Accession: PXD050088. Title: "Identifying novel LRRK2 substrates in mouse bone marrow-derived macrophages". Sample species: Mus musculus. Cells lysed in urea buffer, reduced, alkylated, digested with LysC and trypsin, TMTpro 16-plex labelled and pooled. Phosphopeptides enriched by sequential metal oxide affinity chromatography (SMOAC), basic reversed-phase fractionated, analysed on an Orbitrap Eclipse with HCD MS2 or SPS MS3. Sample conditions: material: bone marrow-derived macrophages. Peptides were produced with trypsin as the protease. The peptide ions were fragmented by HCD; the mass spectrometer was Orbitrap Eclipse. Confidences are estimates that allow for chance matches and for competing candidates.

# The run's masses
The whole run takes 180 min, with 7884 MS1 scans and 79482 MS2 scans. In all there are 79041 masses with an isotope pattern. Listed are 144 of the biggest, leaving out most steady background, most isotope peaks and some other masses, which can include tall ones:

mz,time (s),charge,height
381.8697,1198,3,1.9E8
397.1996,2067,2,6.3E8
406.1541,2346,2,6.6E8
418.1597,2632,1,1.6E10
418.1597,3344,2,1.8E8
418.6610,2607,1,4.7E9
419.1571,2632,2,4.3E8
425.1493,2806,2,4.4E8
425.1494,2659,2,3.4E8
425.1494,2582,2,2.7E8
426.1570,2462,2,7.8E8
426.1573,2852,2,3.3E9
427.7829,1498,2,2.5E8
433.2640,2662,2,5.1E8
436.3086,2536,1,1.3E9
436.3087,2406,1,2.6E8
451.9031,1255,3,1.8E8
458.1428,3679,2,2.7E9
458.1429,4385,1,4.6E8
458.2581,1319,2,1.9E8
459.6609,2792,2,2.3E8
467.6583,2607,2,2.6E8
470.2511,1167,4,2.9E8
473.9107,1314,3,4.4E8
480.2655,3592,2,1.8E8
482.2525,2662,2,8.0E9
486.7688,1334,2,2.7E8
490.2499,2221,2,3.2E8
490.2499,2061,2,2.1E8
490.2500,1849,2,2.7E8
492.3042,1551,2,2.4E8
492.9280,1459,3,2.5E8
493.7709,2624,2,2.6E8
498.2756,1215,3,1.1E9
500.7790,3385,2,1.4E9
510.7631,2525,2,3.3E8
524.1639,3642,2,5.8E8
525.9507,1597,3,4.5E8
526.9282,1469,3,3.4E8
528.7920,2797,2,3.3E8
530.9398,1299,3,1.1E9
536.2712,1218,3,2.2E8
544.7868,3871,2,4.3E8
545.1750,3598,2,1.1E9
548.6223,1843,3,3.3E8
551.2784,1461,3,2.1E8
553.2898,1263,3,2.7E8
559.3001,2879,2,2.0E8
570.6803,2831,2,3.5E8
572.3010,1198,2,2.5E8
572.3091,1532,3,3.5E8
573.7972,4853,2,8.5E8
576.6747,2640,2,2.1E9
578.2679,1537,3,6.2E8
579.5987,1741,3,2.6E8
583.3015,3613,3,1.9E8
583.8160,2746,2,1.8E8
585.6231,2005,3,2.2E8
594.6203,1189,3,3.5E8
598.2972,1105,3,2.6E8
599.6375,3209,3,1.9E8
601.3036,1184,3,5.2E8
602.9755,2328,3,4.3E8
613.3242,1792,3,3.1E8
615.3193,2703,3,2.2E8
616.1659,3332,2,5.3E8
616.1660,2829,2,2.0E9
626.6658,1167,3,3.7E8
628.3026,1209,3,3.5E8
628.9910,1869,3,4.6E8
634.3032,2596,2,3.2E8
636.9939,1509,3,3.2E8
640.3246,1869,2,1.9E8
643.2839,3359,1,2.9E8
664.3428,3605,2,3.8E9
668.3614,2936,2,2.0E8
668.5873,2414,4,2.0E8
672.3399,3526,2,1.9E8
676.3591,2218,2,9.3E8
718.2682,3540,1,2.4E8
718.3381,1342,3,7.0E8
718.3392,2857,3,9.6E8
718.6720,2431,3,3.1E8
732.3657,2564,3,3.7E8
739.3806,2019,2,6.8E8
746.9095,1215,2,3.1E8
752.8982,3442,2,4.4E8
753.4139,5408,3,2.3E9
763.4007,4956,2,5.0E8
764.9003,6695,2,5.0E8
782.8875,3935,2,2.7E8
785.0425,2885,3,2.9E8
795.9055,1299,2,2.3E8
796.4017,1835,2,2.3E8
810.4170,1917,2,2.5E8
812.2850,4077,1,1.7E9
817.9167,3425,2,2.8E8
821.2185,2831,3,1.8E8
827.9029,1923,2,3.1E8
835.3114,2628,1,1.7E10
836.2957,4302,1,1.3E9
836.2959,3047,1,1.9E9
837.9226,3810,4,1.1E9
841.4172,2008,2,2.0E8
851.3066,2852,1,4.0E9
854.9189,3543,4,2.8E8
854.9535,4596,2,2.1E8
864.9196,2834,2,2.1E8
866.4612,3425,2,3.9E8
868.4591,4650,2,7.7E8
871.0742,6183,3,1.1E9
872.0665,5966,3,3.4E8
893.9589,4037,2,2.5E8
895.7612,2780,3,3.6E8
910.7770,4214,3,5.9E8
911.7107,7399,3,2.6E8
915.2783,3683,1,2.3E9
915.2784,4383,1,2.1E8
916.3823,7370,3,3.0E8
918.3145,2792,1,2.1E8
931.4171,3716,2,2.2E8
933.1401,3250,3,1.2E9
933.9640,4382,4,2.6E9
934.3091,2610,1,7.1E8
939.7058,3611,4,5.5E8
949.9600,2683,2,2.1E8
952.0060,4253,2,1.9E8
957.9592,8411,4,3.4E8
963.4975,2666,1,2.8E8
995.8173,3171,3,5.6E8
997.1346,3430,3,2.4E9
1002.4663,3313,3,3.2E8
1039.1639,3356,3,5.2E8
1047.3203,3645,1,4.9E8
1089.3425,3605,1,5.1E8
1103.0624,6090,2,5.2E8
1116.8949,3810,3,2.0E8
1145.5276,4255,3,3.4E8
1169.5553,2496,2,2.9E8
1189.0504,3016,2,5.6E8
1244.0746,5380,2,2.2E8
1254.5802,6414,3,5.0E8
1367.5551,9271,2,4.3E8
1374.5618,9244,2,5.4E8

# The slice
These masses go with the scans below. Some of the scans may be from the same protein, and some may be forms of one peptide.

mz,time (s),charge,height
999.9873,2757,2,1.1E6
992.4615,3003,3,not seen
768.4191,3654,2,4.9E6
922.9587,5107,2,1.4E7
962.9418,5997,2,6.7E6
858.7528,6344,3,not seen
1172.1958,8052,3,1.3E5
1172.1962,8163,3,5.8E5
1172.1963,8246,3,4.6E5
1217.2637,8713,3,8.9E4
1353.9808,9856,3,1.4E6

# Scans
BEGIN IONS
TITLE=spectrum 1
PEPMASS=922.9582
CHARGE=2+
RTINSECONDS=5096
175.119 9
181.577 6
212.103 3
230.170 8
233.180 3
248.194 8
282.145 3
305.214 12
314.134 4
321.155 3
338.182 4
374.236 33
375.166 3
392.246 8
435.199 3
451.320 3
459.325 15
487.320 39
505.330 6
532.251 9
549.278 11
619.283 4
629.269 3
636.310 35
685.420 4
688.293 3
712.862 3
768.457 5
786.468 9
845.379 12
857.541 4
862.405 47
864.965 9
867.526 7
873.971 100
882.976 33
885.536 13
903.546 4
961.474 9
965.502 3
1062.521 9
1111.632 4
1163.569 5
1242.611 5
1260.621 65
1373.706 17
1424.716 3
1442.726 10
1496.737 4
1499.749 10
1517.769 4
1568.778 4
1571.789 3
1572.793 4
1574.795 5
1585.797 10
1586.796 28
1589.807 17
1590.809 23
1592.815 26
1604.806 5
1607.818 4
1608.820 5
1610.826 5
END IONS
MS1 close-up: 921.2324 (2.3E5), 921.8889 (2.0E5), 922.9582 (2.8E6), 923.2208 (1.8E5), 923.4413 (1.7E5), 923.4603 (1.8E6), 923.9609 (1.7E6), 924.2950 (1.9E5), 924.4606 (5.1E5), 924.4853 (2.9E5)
Fragment ions: 175.119: y1; 212.103: int PN; 305.214: intact tag; 314.134: int PES; 321.155: y2-NH3; 338.182: y2; 375.166: int PNY; 435.199: y3-NH3; 487.320: b2-H3PO4; 532.251: y4-NH3; 549.278: y4; 619.283: y5-NH3; 636.310: y5; 685.420: b4-H3PO4; 688.293: int PESPNY; 786.468: b5-H3PO4; 845.379: y7-NH3; 862.405: y7; 873.971: prec-H3PO4(2+); 885.536: b6-H3PO4; 961.474: y8; 965.502: b6-H2O; 1062.521: y9; 1111.632: b8-H3PO4; 1163.569: y10; 1242.611: y11-H2O; 1260.621: y11; 1373.706: y12
Peptide call: [TMTpro]-S[Phospho]LPTTVPESPNYR
Match probability: 0.99
Could also be: none
Source protein: La-related protein 1 (Larp1, Q6ZQ58)

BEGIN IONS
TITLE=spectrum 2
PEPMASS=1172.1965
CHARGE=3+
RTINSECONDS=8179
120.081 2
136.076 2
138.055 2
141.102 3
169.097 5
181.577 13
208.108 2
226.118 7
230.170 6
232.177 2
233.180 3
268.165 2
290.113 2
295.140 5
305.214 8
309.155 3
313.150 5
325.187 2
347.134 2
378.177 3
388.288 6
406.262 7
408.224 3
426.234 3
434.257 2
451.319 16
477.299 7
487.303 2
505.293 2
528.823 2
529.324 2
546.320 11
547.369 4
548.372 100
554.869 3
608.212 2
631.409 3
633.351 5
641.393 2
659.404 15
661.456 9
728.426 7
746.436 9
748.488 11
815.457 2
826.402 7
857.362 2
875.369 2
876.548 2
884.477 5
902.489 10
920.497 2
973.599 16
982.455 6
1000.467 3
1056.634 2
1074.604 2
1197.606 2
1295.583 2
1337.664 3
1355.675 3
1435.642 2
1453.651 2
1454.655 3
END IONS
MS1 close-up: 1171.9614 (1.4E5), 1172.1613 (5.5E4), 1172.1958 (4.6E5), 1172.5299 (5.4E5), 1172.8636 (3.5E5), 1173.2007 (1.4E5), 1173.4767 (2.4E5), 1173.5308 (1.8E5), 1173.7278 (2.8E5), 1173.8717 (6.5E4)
Fragment ions: 136.076: imm. Y; 141.102: int PA-CO; 169.097: int PA; 226.118: int PQ; 268.165: int PAV; 295.140: int PQS-H2O; 305.214: intact tag; 313.150: int PQS; 325.187: int PAVG; 406.262: b1; 426.234: int PQSL; 451.319: y1; 477.299: b2; 487.303: y6(2+); 528.823: y7-H3PO4(2+); 529.324: y7-H3PO4(2+) iso1; 546.320: b3-H3PO4; 548.372: y2; 659.404: b4-H3PO4; 661.456: y3; 746.436: b5-H3PO4; 748.488: y4; 826.402: b5-H2O; 876.548: y5; 973.599: y6; 1000.467: b7-H3PO4; 1056.634: y7-H3PO4
Peptide call: [TMTpro]-TAS[Phospho]ISSS[Phospho]PSEGTPAVGSYGC[Carbamidomethyl]T[Phospho]PQSLPK[TMTpro]
Match probability: 0.65
Could also be: [TMTpro]-TAS[Phospho]ISS[Phospho]SPSEGTPAVGSYGC[Carbamidomethyl]T[Phospho]PQSLPK[TMTpro] [0.15]; [TMTpro]-TAS[Phospho]ISSS[Phospho]PSEGT[Phospho]PAVGSYGC[Carbamidomethyl]TPQSLPK[TMTpro] [0.05]
Source protein: La-related protein 1 (Larp1, Q6ZQ58)

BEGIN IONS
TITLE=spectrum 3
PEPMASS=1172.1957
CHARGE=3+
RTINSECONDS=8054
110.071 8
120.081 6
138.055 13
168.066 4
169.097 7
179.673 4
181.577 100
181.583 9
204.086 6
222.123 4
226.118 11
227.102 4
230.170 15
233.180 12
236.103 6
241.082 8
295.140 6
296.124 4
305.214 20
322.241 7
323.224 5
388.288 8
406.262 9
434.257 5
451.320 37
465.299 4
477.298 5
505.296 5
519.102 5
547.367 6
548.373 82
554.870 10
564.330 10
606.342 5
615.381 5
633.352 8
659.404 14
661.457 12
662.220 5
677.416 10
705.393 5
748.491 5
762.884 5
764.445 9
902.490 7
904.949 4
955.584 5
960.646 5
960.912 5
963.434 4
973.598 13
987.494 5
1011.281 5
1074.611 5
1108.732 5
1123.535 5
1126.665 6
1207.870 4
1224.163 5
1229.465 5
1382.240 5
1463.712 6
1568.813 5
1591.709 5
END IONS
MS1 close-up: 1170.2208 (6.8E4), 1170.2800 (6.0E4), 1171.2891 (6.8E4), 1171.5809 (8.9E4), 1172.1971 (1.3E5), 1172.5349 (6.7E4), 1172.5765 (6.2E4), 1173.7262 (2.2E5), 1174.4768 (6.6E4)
Fragment ions: 305.214: intact tag; 406.262: b1; 451.320: y1; 477.298: b2; 548.373: y2; 564.330: b3; 659.404: b4-H2O; 661.457: y3; 677.416: b4; 748.491: y4; 762.884: y11-NH3(2+); 764.445: b5; 955.584: y6-H2O; 973.598: y6
Peptide call: [TMTpro]-TASISS[Phospho]S[Phospho]PSEGT[Phospho]PAVGSYGC[Carbamidomethyl]TPQSLPK[TMTpro]
Match probability: 0.25
Could also be: [TMTpro]-TASISS[Phospho]S[Phospho]PSEGTPAVGSYGC[Carbamidomethyl]T[Phospho]PQSLPK[TMTpro] [0.15]; [TMTpro]-TASISS[Phospho]S[Phospho]PSEGTPAVGS[Phospho]YGC[Carbamidomethyl]TPQSLPK[TMTpro] [0.10]; [TMTpro]-TASISS[Phospho]S[Phospho]PS[Phospho]EGTPAVGSYGC[Carbamidomethyl]TPQSLPK[TMTpro] [0.10]; other [0.40]
Source protein: La-related protein 1 (Larp1, Q6ZQ58), if the peptide is right

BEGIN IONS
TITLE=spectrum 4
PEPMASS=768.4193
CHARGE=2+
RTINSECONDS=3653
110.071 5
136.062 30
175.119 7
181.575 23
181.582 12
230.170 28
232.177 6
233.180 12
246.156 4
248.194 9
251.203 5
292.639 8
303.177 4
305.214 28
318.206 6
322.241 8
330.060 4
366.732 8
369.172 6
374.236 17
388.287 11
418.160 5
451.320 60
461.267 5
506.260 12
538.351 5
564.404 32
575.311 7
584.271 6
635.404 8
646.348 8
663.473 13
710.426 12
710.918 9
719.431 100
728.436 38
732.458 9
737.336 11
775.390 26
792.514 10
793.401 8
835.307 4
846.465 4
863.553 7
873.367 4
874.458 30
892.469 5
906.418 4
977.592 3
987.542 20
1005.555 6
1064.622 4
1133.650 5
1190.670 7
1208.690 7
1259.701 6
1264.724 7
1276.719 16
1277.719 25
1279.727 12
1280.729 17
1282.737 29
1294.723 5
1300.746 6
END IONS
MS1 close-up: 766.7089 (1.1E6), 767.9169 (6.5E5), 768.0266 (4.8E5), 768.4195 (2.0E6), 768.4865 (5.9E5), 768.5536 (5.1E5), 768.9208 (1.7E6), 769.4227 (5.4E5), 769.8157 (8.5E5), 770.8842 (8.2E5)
Fragment ions: 305.214: intact tag; 451.320: y1; 461.267: b2-H3PO4; 564.404: y2; 575.311: b3-H3PO4; 646.348: b4-H3PO4; 663.473: y3; 719.431: prec-H3PO4(2+); 775.390: b5-H3PO4; 792.514: y4; 863.553: y5; 873.367: b5; 874.458: b6-H3PO4; 977.592: y6; 987.542: b7-H3PO4; 1064.622: y7
Peptide call: [TMTpro]-S[Phospho]SNAEVIK[TMTpro]
Match probability: 0.98
Could also be: none
Source protein: Leucine-rich repeat protein SHOC-2 (Shoc2, O88520)

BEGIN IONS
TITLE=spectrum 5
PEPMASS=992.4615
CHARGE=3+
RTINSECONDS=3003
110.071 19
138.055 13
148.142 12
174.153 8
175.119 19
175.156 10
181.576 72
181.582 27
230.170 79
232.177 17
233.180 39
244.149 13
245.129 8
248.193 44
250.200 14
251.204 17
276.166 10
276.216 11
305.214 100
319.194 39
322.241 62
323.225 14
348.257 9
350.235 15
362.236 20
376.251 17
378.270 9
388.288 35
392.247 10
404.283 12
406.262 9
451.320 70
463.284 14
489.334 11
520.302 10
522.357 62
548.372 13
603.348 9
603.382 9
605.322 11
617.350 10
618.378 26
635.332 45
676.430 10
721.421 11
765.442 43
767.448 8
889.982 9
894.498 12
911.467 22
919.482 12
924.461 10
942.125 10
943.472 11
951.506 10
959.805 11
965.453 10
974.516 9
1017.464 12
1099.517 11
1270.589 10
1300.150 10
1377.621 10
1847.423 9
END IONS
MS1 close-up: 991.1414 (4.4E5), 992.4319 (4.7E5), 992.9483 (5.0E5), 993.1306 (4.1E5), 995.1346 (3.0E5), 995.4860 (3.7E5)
Fragment ions: no ion series assigned
Peptide call: no peptide assigned

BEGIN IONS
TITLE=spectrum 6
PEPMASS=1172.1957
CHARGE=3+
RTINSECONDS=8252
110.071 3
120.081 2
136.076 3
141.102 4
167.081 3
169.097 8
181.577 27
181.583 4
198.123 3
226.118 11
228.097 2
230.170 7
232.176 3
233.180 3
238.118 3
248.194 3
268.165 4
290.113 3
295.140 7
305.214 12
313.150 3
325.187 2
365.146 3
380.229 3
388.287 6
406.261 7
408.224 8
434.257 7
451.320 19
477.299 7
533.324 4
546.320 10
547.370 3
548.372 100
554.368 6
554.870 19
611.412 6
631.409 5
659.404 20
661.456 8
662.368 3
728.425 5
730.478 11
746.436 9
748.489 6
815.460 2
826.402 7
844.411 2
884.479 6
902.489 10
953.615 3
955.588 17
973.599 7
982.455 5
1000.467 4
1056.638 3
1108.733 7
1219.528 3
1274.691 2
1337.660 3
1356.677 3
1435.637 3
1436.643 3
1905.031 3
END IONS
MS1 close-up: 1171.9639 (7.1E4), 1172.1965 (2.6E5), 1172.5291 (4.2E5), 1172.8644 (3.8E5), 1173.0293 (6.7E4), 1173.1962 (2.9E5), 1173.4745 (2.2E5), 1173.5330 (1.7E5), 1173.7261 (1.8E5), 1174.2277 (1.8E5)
Fragment ions: 136.076: imm. Y; 141.102: int PA-CO; 169.097: int PA; 198.123: int PQ-CO; 226.118: int PQ; 268.165: int PAV; 295.140: int PQS-H2O; 305.214: intact tag; 313.150: int PQS; 325.187: int PAVG; 365.146: int GSYG; 406.261: b1; 451.320: y1; 477.299: b2; 546.320: b3-H3PO4; 548.372: y2; 659.404: b4-H3PO4; 661.456: y3; 730.478: y4-H2O; 746.436: b5-H3PO4; 748.489: y4; 826.402: b5-H2O; 844.411: b5; 955.588: y6-H2O; 973.599: y6; 1000.467: b7-H3PO4; 1056.638: y7-H3PO4
Peptide call: [TMTpro]-TAS[Phospho]ISSS[Phospho]PSEGTPAVGSYGC[Carbamidomethyl]T[Phospho]PQSLPK[TMTpro]
Match probability: 0.45
Could also be: [TMTpro]-TAS[Phospho]ISS[Phospho]SPSEGTPAVGSYGC[Carbamidomethyl]T[Phospho]PQSLPK[TMTpro] [0.15]; [TMTpro]-TAS[Phospho]ISSS[Phospho]PSEGT[Phospho]PAVGSYGC[Carbamidomethyl]TPQSLPK[TMTpro] [0.10]; [TMTpro]-TAS[Phospho]ISSS[Phospho]PSEGTPAVGS[Phospho]YGC[Carbamidomethyl]TPQSLPK[TMTpro] [0.05]; other [0.25]
Source protein: La-related protein 1 (Larp1, Q6ZQ58), if the peptide is right

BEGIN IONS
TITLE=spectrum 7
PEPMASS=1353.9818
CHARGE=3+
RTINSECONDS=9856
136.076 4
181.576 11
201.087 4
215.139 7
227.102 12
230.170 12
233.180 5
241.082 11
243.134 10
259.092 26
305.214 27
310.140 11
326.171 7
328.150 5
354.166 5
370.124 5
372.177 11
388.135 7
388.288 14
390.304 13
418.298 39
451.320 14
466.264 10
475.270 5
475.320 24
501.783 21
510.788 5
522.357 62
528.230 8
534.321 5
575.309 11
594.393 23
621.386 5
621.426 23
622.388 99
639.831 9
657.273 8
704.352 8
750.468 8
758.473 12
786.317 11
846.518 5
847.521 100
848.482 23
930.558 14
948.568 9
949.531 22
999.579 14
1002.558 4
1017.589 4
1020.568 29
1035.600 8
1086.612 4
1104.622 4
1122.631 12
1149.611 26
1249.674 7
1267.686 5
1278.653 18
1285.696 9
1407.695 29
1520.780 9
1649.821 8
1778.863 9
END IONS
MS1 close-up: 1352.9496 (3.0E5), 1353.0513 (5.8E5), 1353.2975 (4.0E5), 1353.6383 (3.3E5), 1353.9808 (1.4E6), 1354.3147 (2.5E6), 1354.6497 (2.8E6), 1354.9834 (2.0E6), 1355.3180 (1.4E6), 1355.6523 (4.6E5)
Fragment ions: 136.076: imm. Y; 201.087: int AE; 215.139: int EL-CO; 227.102: int PE; 241.082: int EE-H2O; 243.134: int EL; 259.092: int EE; 305.214: intact tag; 310.140: int PET-H2O; 326.171: int PEV; 328.150: int PET; 354.166: int EEL-H2O; 370.124: int EEE-H2O; 372.177: int EEL; 388.135: int EEE; 390.304: a1; 418.298: b1; 475.320: b2; 522.357: y2; 528.230: int PETAE; 594.393: a3; 621.426: y3; 622.388: b3; 657.273: int PETAEE; 750.468: y4; 758.473: int PEVK[TMTpro]; 847.521: y5; 848.482: b5; 930.558: y6-H2O; 948.568: y6; 949.531: b6; 1002.558: b7-H2O; 1017.589: y7-H2O; 1020.568: b7; 1035.600: y7; 1104.622: y8-H2O; 1122.631: y8; 1149.611: b8; 1267.686: y9-H2O; 1278.653: b9; 1285.696: y9; 1407.695: b10; 1520.780: b11; 1649.821: b12; 1778.863: b13
Peptide call: [TMTpro]-IGFPETAEEELEEIASENS[Phospho]DSIYSSTPEVK[TMTpro]A
Match probability: 0.35
Could also be: [TMTpro]-IGFPETAEEELEEIASENSDS[Phospho]IYSSTPEVK[TMTpro]A [0.35]; [TMTpro]-IGFPETAEEELEEIAS[Phospho]ENSDSIYSSTPEVK[TMTpro]A [0.25]
Source protein: Serine-threonine kinase receptor-associated protein (Strap, Q9Z1Z2)

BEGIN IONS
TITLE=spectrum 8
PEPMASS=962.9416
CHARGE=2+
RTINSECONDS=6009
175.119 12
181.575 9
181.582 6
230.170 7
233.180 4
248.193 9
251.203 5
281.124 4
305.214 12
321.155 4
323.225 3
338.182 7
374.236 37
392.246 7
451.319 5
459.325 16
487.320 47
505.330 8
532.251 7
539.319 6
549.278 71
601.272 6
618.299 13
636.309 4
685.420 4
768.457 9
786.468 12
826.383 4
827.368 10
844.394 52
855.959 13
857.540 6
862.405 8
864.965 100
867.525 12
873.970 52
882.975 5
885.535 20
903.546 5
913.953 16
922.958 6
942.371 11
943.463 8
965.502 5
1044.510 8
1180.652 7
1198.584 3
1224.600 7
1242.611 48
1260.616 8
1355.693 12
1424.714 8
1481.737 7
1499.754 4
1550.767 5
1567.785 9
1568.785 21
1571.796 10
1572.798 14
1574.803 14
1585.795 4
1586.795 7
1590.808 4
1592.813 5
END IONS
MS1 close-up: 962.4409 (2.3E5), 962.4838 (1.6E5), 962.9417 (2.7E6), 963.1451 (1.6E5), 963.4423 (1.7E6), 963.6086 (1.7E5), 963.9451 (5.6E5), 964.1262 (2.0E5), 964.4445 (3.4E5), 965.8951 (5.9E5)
Relative to scan 1, this peptide measures about 79.97 Da heavier. The peaks in common include scan 1's y1, y2 and y4. Shifted by that mass: that scan's y7 to 942.371.
Fragment ions: 175.119: y1; 305.214: intact tag; 321.155: y2-NH3; 338.182: y2; 487.320: b2-H3PO4; 532.251: y4-NH3; 549.278: y4; 618.299: y5-H3PO4; 685.420: b4-H3PO4; 786.468: b5-H3PO4; 844.394: y7-H3PO4; 885.535: b6-H3PO4; 913.953: prec-H3PO4(2+); 942.371: y7; 943.463: y8-H3PO4; 965.502: b6-H2O; 1044.510: y9-H3PO4; 1242.611: y11-H3PO4; 1355.693: y12-H3PO4
Peptide call: [TMTpro]-S[Phospho]LPTTVPES[Phospho]PNYR
Match probability: 0.98
Could also be: none
Source protein: La-related protein 1 (Larp1, Q6ZQ58)

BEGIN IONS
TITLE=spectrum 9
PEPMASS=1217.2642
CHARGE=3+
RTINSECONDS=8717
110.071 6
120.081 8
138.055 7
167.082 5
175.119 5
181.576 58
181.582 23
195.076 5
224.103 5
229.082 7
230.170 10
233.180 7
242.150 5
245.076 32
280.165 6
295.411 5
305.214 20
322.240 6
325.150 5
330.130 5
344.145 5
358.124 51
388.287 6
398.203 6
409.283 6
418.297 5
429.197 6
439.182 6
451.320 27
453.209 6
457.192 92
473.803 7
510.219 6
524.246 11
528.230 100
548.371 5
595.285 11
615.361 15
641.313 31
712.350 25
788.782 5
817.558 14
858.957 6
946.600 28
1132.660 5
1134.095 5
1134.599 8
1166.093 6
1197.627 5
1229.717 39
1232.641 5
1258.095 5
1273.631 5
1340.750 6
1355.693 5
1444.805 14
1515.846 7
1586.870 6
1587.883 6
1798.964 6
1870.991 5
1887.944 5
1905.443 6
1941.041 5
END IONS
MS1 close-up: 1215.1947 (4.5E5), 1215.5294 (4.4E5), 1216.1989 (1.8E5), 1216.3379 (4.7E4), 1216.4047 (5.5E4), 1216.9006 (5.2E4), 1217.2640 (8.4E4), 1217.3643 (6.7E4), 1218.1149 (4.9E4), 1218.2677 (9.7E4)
Fragment ions: 229.082: b2; 242.150: int LQ; 245.076: int DE; 305.214: intact tag; 330.130: a3; 344.145: int DEV; 358.124: b3; 398.203: int PSAAA; 409.283: y4(2+); 429.197: a4; 439.182: b4-H2O; 451.320: y1; 457.192: b4; 473.803: y5(2+); 510.219: b5-H2O; 528.230: b5; 615.361: y8(2+); 641.313: b6; 712.350: b7; 817.558: y4; 946.600: y5; 1132.660: y7; 1134.095: y20-CH4SO(2+); 1134.599: y20-CH4SO(2+) iso1; 1166.093: y20(2+); 1229.717: y8; 1340.750: y9-NH3; 1444.805: y10; 1515.846: y11; 1586.870: y12; 1587.883: y12 iso1; 1798.964: y14-CH4SO; 1941.041: y16-CH4SO
Peptide call: [Acetyl]-ADEVALALQAAGS[Phospho]PSAAAAM[Oxidation]EAASQPADEPLRK[TMTpro]
Match probability: 0.85
Could also be: other [0.15]
Source protein: NAD-dependent protein deacetylase sirtuin-1 (Sirt1, Q923E4)

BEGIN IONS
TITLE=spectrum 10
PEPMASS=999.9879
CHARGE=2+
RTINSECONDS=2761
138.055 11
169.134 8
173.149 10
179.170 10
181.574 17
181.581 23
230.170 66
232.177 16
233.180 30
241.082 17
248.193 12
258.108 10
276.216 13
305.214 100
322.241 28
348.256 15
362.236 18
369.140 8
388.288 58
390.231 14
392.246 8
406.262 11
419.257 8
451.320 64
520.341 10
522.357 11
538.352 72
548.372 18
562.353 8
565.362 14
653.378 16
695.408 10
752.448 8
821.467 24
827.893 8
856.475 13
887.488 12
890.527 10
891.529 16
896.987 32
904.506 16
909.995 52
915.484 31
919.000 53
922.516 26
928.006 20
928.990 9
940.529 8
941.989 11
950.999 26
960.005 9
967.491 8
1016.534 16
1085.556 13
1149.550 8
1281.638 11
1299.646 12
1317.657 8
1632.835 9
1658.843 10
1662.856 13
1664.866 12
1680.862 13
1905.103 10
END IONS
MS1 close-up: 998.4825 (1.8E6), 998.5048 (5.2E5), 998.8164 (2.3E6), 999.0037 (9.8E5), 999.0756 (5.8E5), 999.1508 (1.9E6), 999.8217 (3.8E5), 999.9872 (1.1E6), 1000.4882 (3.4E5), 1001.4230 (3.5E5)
Fragment ions: 305.214: intact tag; 369.140: b3-CH4SO; 451.320: y1; 520.341: y2-H2O; 538.352: y2; 653.378: y3; 752.448: y4; 821.467: y5-H3PO4; 856.475: y10-H3PO4(2+); 915.484: b5-CH4SO; 922.516: y6-H3PO4; 950.999: prec-H3PO4(2+); 1016.534: b6-CH4SO; 1149.550: b7-H3PO4; 1662.856: y9-H2O
Peptide call: [Acetyl]-M[Oxidation]ENNK[TMTpro]TS[Phospho]VDSK[TMTpro]
Match probability: 0.95
Could also be: [Acetyl]-M[Oxidation]ENNK[TMTpro]T[Phospho]SVDSK[TMTpro] [0.05]
Source protein: Caspase-3 (Casp3, P70677)

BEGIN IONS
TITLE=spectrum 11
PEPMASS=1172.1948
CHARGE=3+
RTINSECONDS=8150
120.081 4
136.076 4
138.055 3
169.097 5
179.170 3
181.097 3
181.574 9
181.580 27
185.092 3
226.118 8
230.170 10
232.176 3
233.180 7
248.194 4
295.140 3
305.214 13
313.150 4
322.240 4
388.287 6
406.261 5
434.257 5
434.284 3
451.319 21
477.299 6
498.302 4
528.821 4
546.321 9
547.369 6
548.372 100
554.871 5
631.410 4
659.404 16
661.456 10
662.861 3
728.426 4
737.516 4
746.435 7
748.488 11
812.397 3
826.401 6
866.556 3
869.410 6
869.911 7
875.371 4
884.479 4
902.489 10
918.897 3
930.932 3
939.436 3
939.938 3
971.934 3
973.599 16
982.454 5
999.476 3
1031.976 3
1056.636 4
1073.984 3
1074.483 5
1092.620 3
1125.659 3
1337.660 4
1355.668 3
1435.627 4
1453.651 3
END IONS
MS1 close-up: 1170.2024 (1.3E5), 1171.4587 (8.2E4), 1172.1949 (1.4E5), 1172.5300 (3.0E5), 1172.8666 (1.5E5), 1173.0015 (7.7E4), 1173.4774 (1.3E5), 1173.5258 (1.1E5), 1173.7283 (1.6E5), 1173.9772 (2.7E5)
Fragment ions: 136.076: imm. Y; 169.097: int PA; 185.092: int PS; 226.118: int PQ; 295.140: int PQS-H2O; 305.214: intact tag; 313.150: int PQS; 406.261: b1; 451.319: y1; 477.299: b2; 528.821: y7-H2O(2+); 546.321: b3-H3PO4; 548.372: y2; 659.404: b4-H3PO4; 661.456: y3; 746.435: b5-H3PO4; 748.488: y4; 826.401: b5-H2O; 973.599: y6; 1056.636: y7-H2O
Peptide call: [TMTpro]-TAS[Phospho]ISSS[Phospho]PSEGTPAVGS[Phospho]YGC[Carbamidomethyl]TPQSLPK[TMTpro]
Match probability: 0.55
Could also be: [TMTpro]-TAS[Phospho]ISS[Phospho]SPSEGTPAVGS[Phospho]YGC[Carbamidomethyl]TPQSLPK[TMTpro] [0.15]; [TMTpro]-TAS[Phospho]ISS[Phospho]S[Phospho]PSEGTPAVGSYGC[Carbamidomethyl]TPQSLPK[TMTpro] [0.10]; [TMTpro]-TASISS[Phospho]S[Phospho]PSEGTPAVGSYGC[Carbamidomethyl]T[Phospho]PQSLPK[TMTpro] [0.10]; other [0.10]
Source protein: La-related protein 1 (Larp1, Q6ZQ58)

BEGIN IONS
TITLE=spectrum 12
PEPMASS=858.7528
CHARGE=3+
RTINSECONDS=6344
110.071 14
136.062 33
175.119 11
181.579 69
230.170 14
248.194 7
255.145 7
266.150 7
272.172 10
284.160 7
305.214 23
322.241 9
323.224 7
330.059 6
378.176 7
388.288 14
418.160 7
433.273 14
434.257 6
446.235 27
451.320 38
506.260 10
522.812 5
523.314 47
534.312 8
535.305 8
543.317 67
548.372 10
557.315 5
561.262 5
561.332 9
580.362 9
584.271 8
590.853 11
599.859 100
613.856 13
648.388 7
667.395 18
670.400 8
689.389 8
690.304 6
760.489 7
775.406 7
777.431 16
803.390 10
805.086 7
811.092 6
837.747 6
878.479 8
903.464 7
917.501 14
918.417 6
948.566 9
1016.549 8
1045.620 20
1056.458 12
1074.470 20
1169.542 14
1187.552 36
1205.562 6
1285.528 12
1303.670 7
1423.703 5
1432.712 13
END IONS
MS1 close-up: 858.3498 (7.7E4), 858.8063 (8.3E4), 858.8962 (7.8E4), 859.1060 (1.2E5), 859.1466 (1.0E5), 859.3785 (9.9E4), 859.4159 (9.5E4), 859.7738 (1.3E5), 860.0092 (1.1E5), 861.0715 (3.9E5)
Fragment ions: no ion series assigned
Peptide call: unidentified

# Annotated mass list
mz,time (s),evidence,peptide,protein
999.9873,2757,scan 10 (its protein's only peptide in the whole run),[Acetyl]-M[Oxidation]ENNK[TMTpro]TS[Phospho]VDSK[TMTpro] (site uncertain),Casp3 (rests on one peptide)
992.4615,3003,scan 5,not assigned,-
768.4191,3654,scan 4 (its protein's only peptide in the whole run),[TMTpro]-S[Phospho]SNAEVIK[TMTpro],Shoc2 (rests on one peptide)
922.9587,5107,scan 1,[TMTpro]-S[Phospho]LPTTVPESPNYR,Larp1
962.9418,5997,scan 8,[TMTpro]-S[Phospho]LPTTVPES[Phospho]PNYR,Larp1
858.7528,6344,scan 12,not assigned,-
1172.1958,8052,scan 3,[TMTpro]-TASISS[Phospho]S[Phospho]PSEGT[Phospho]PAVGSYGC[Carbamidomethyl]TPQSLPK[TMTpro] (only a guess),"Larp1, if the peptide is right"
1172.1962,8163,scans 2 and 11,[TMTpro]-TAS[Phospho]ISSS[Phospho]PSEGTPAVGSYGC[Carbamidomethyl]T[Phospho]PQSLPK[TMTpro] (site uncertain),Larp1
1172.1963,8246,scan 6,[TMTpro]-TAS[Phospho]ISSS[Phospho]PSEGTPAVGSYGC[Carbamidomethyl]T[Phospho]PQSLPK[TMTpro] (only a guess),"Larp1, if the peptide is right"
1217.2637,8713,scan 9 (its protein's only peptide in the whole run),[Acetyl]-ADEVALALQAAGS[Phospho]PSAAAAM[Oxidation]EAASQPADEPLRK[TMTpro],Sirt1 (rests on one peptide)
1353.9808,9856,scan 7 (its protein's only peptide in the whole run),[TMTpro]-IGFPETAEEELEEIASENS[Phospho]DSIYSSTPEVK[TMTpro]A (site uncertain),Strap (rests on one peptide)

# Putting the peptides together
- Scans 1, 2, 8 and 11: 2 peptides of La-related protein 1 (Larp1, Q6ZQ58). These scans cover residues 743-755 and 822-848 of its 1072 residues. Scans 3 and 6 may belong here too.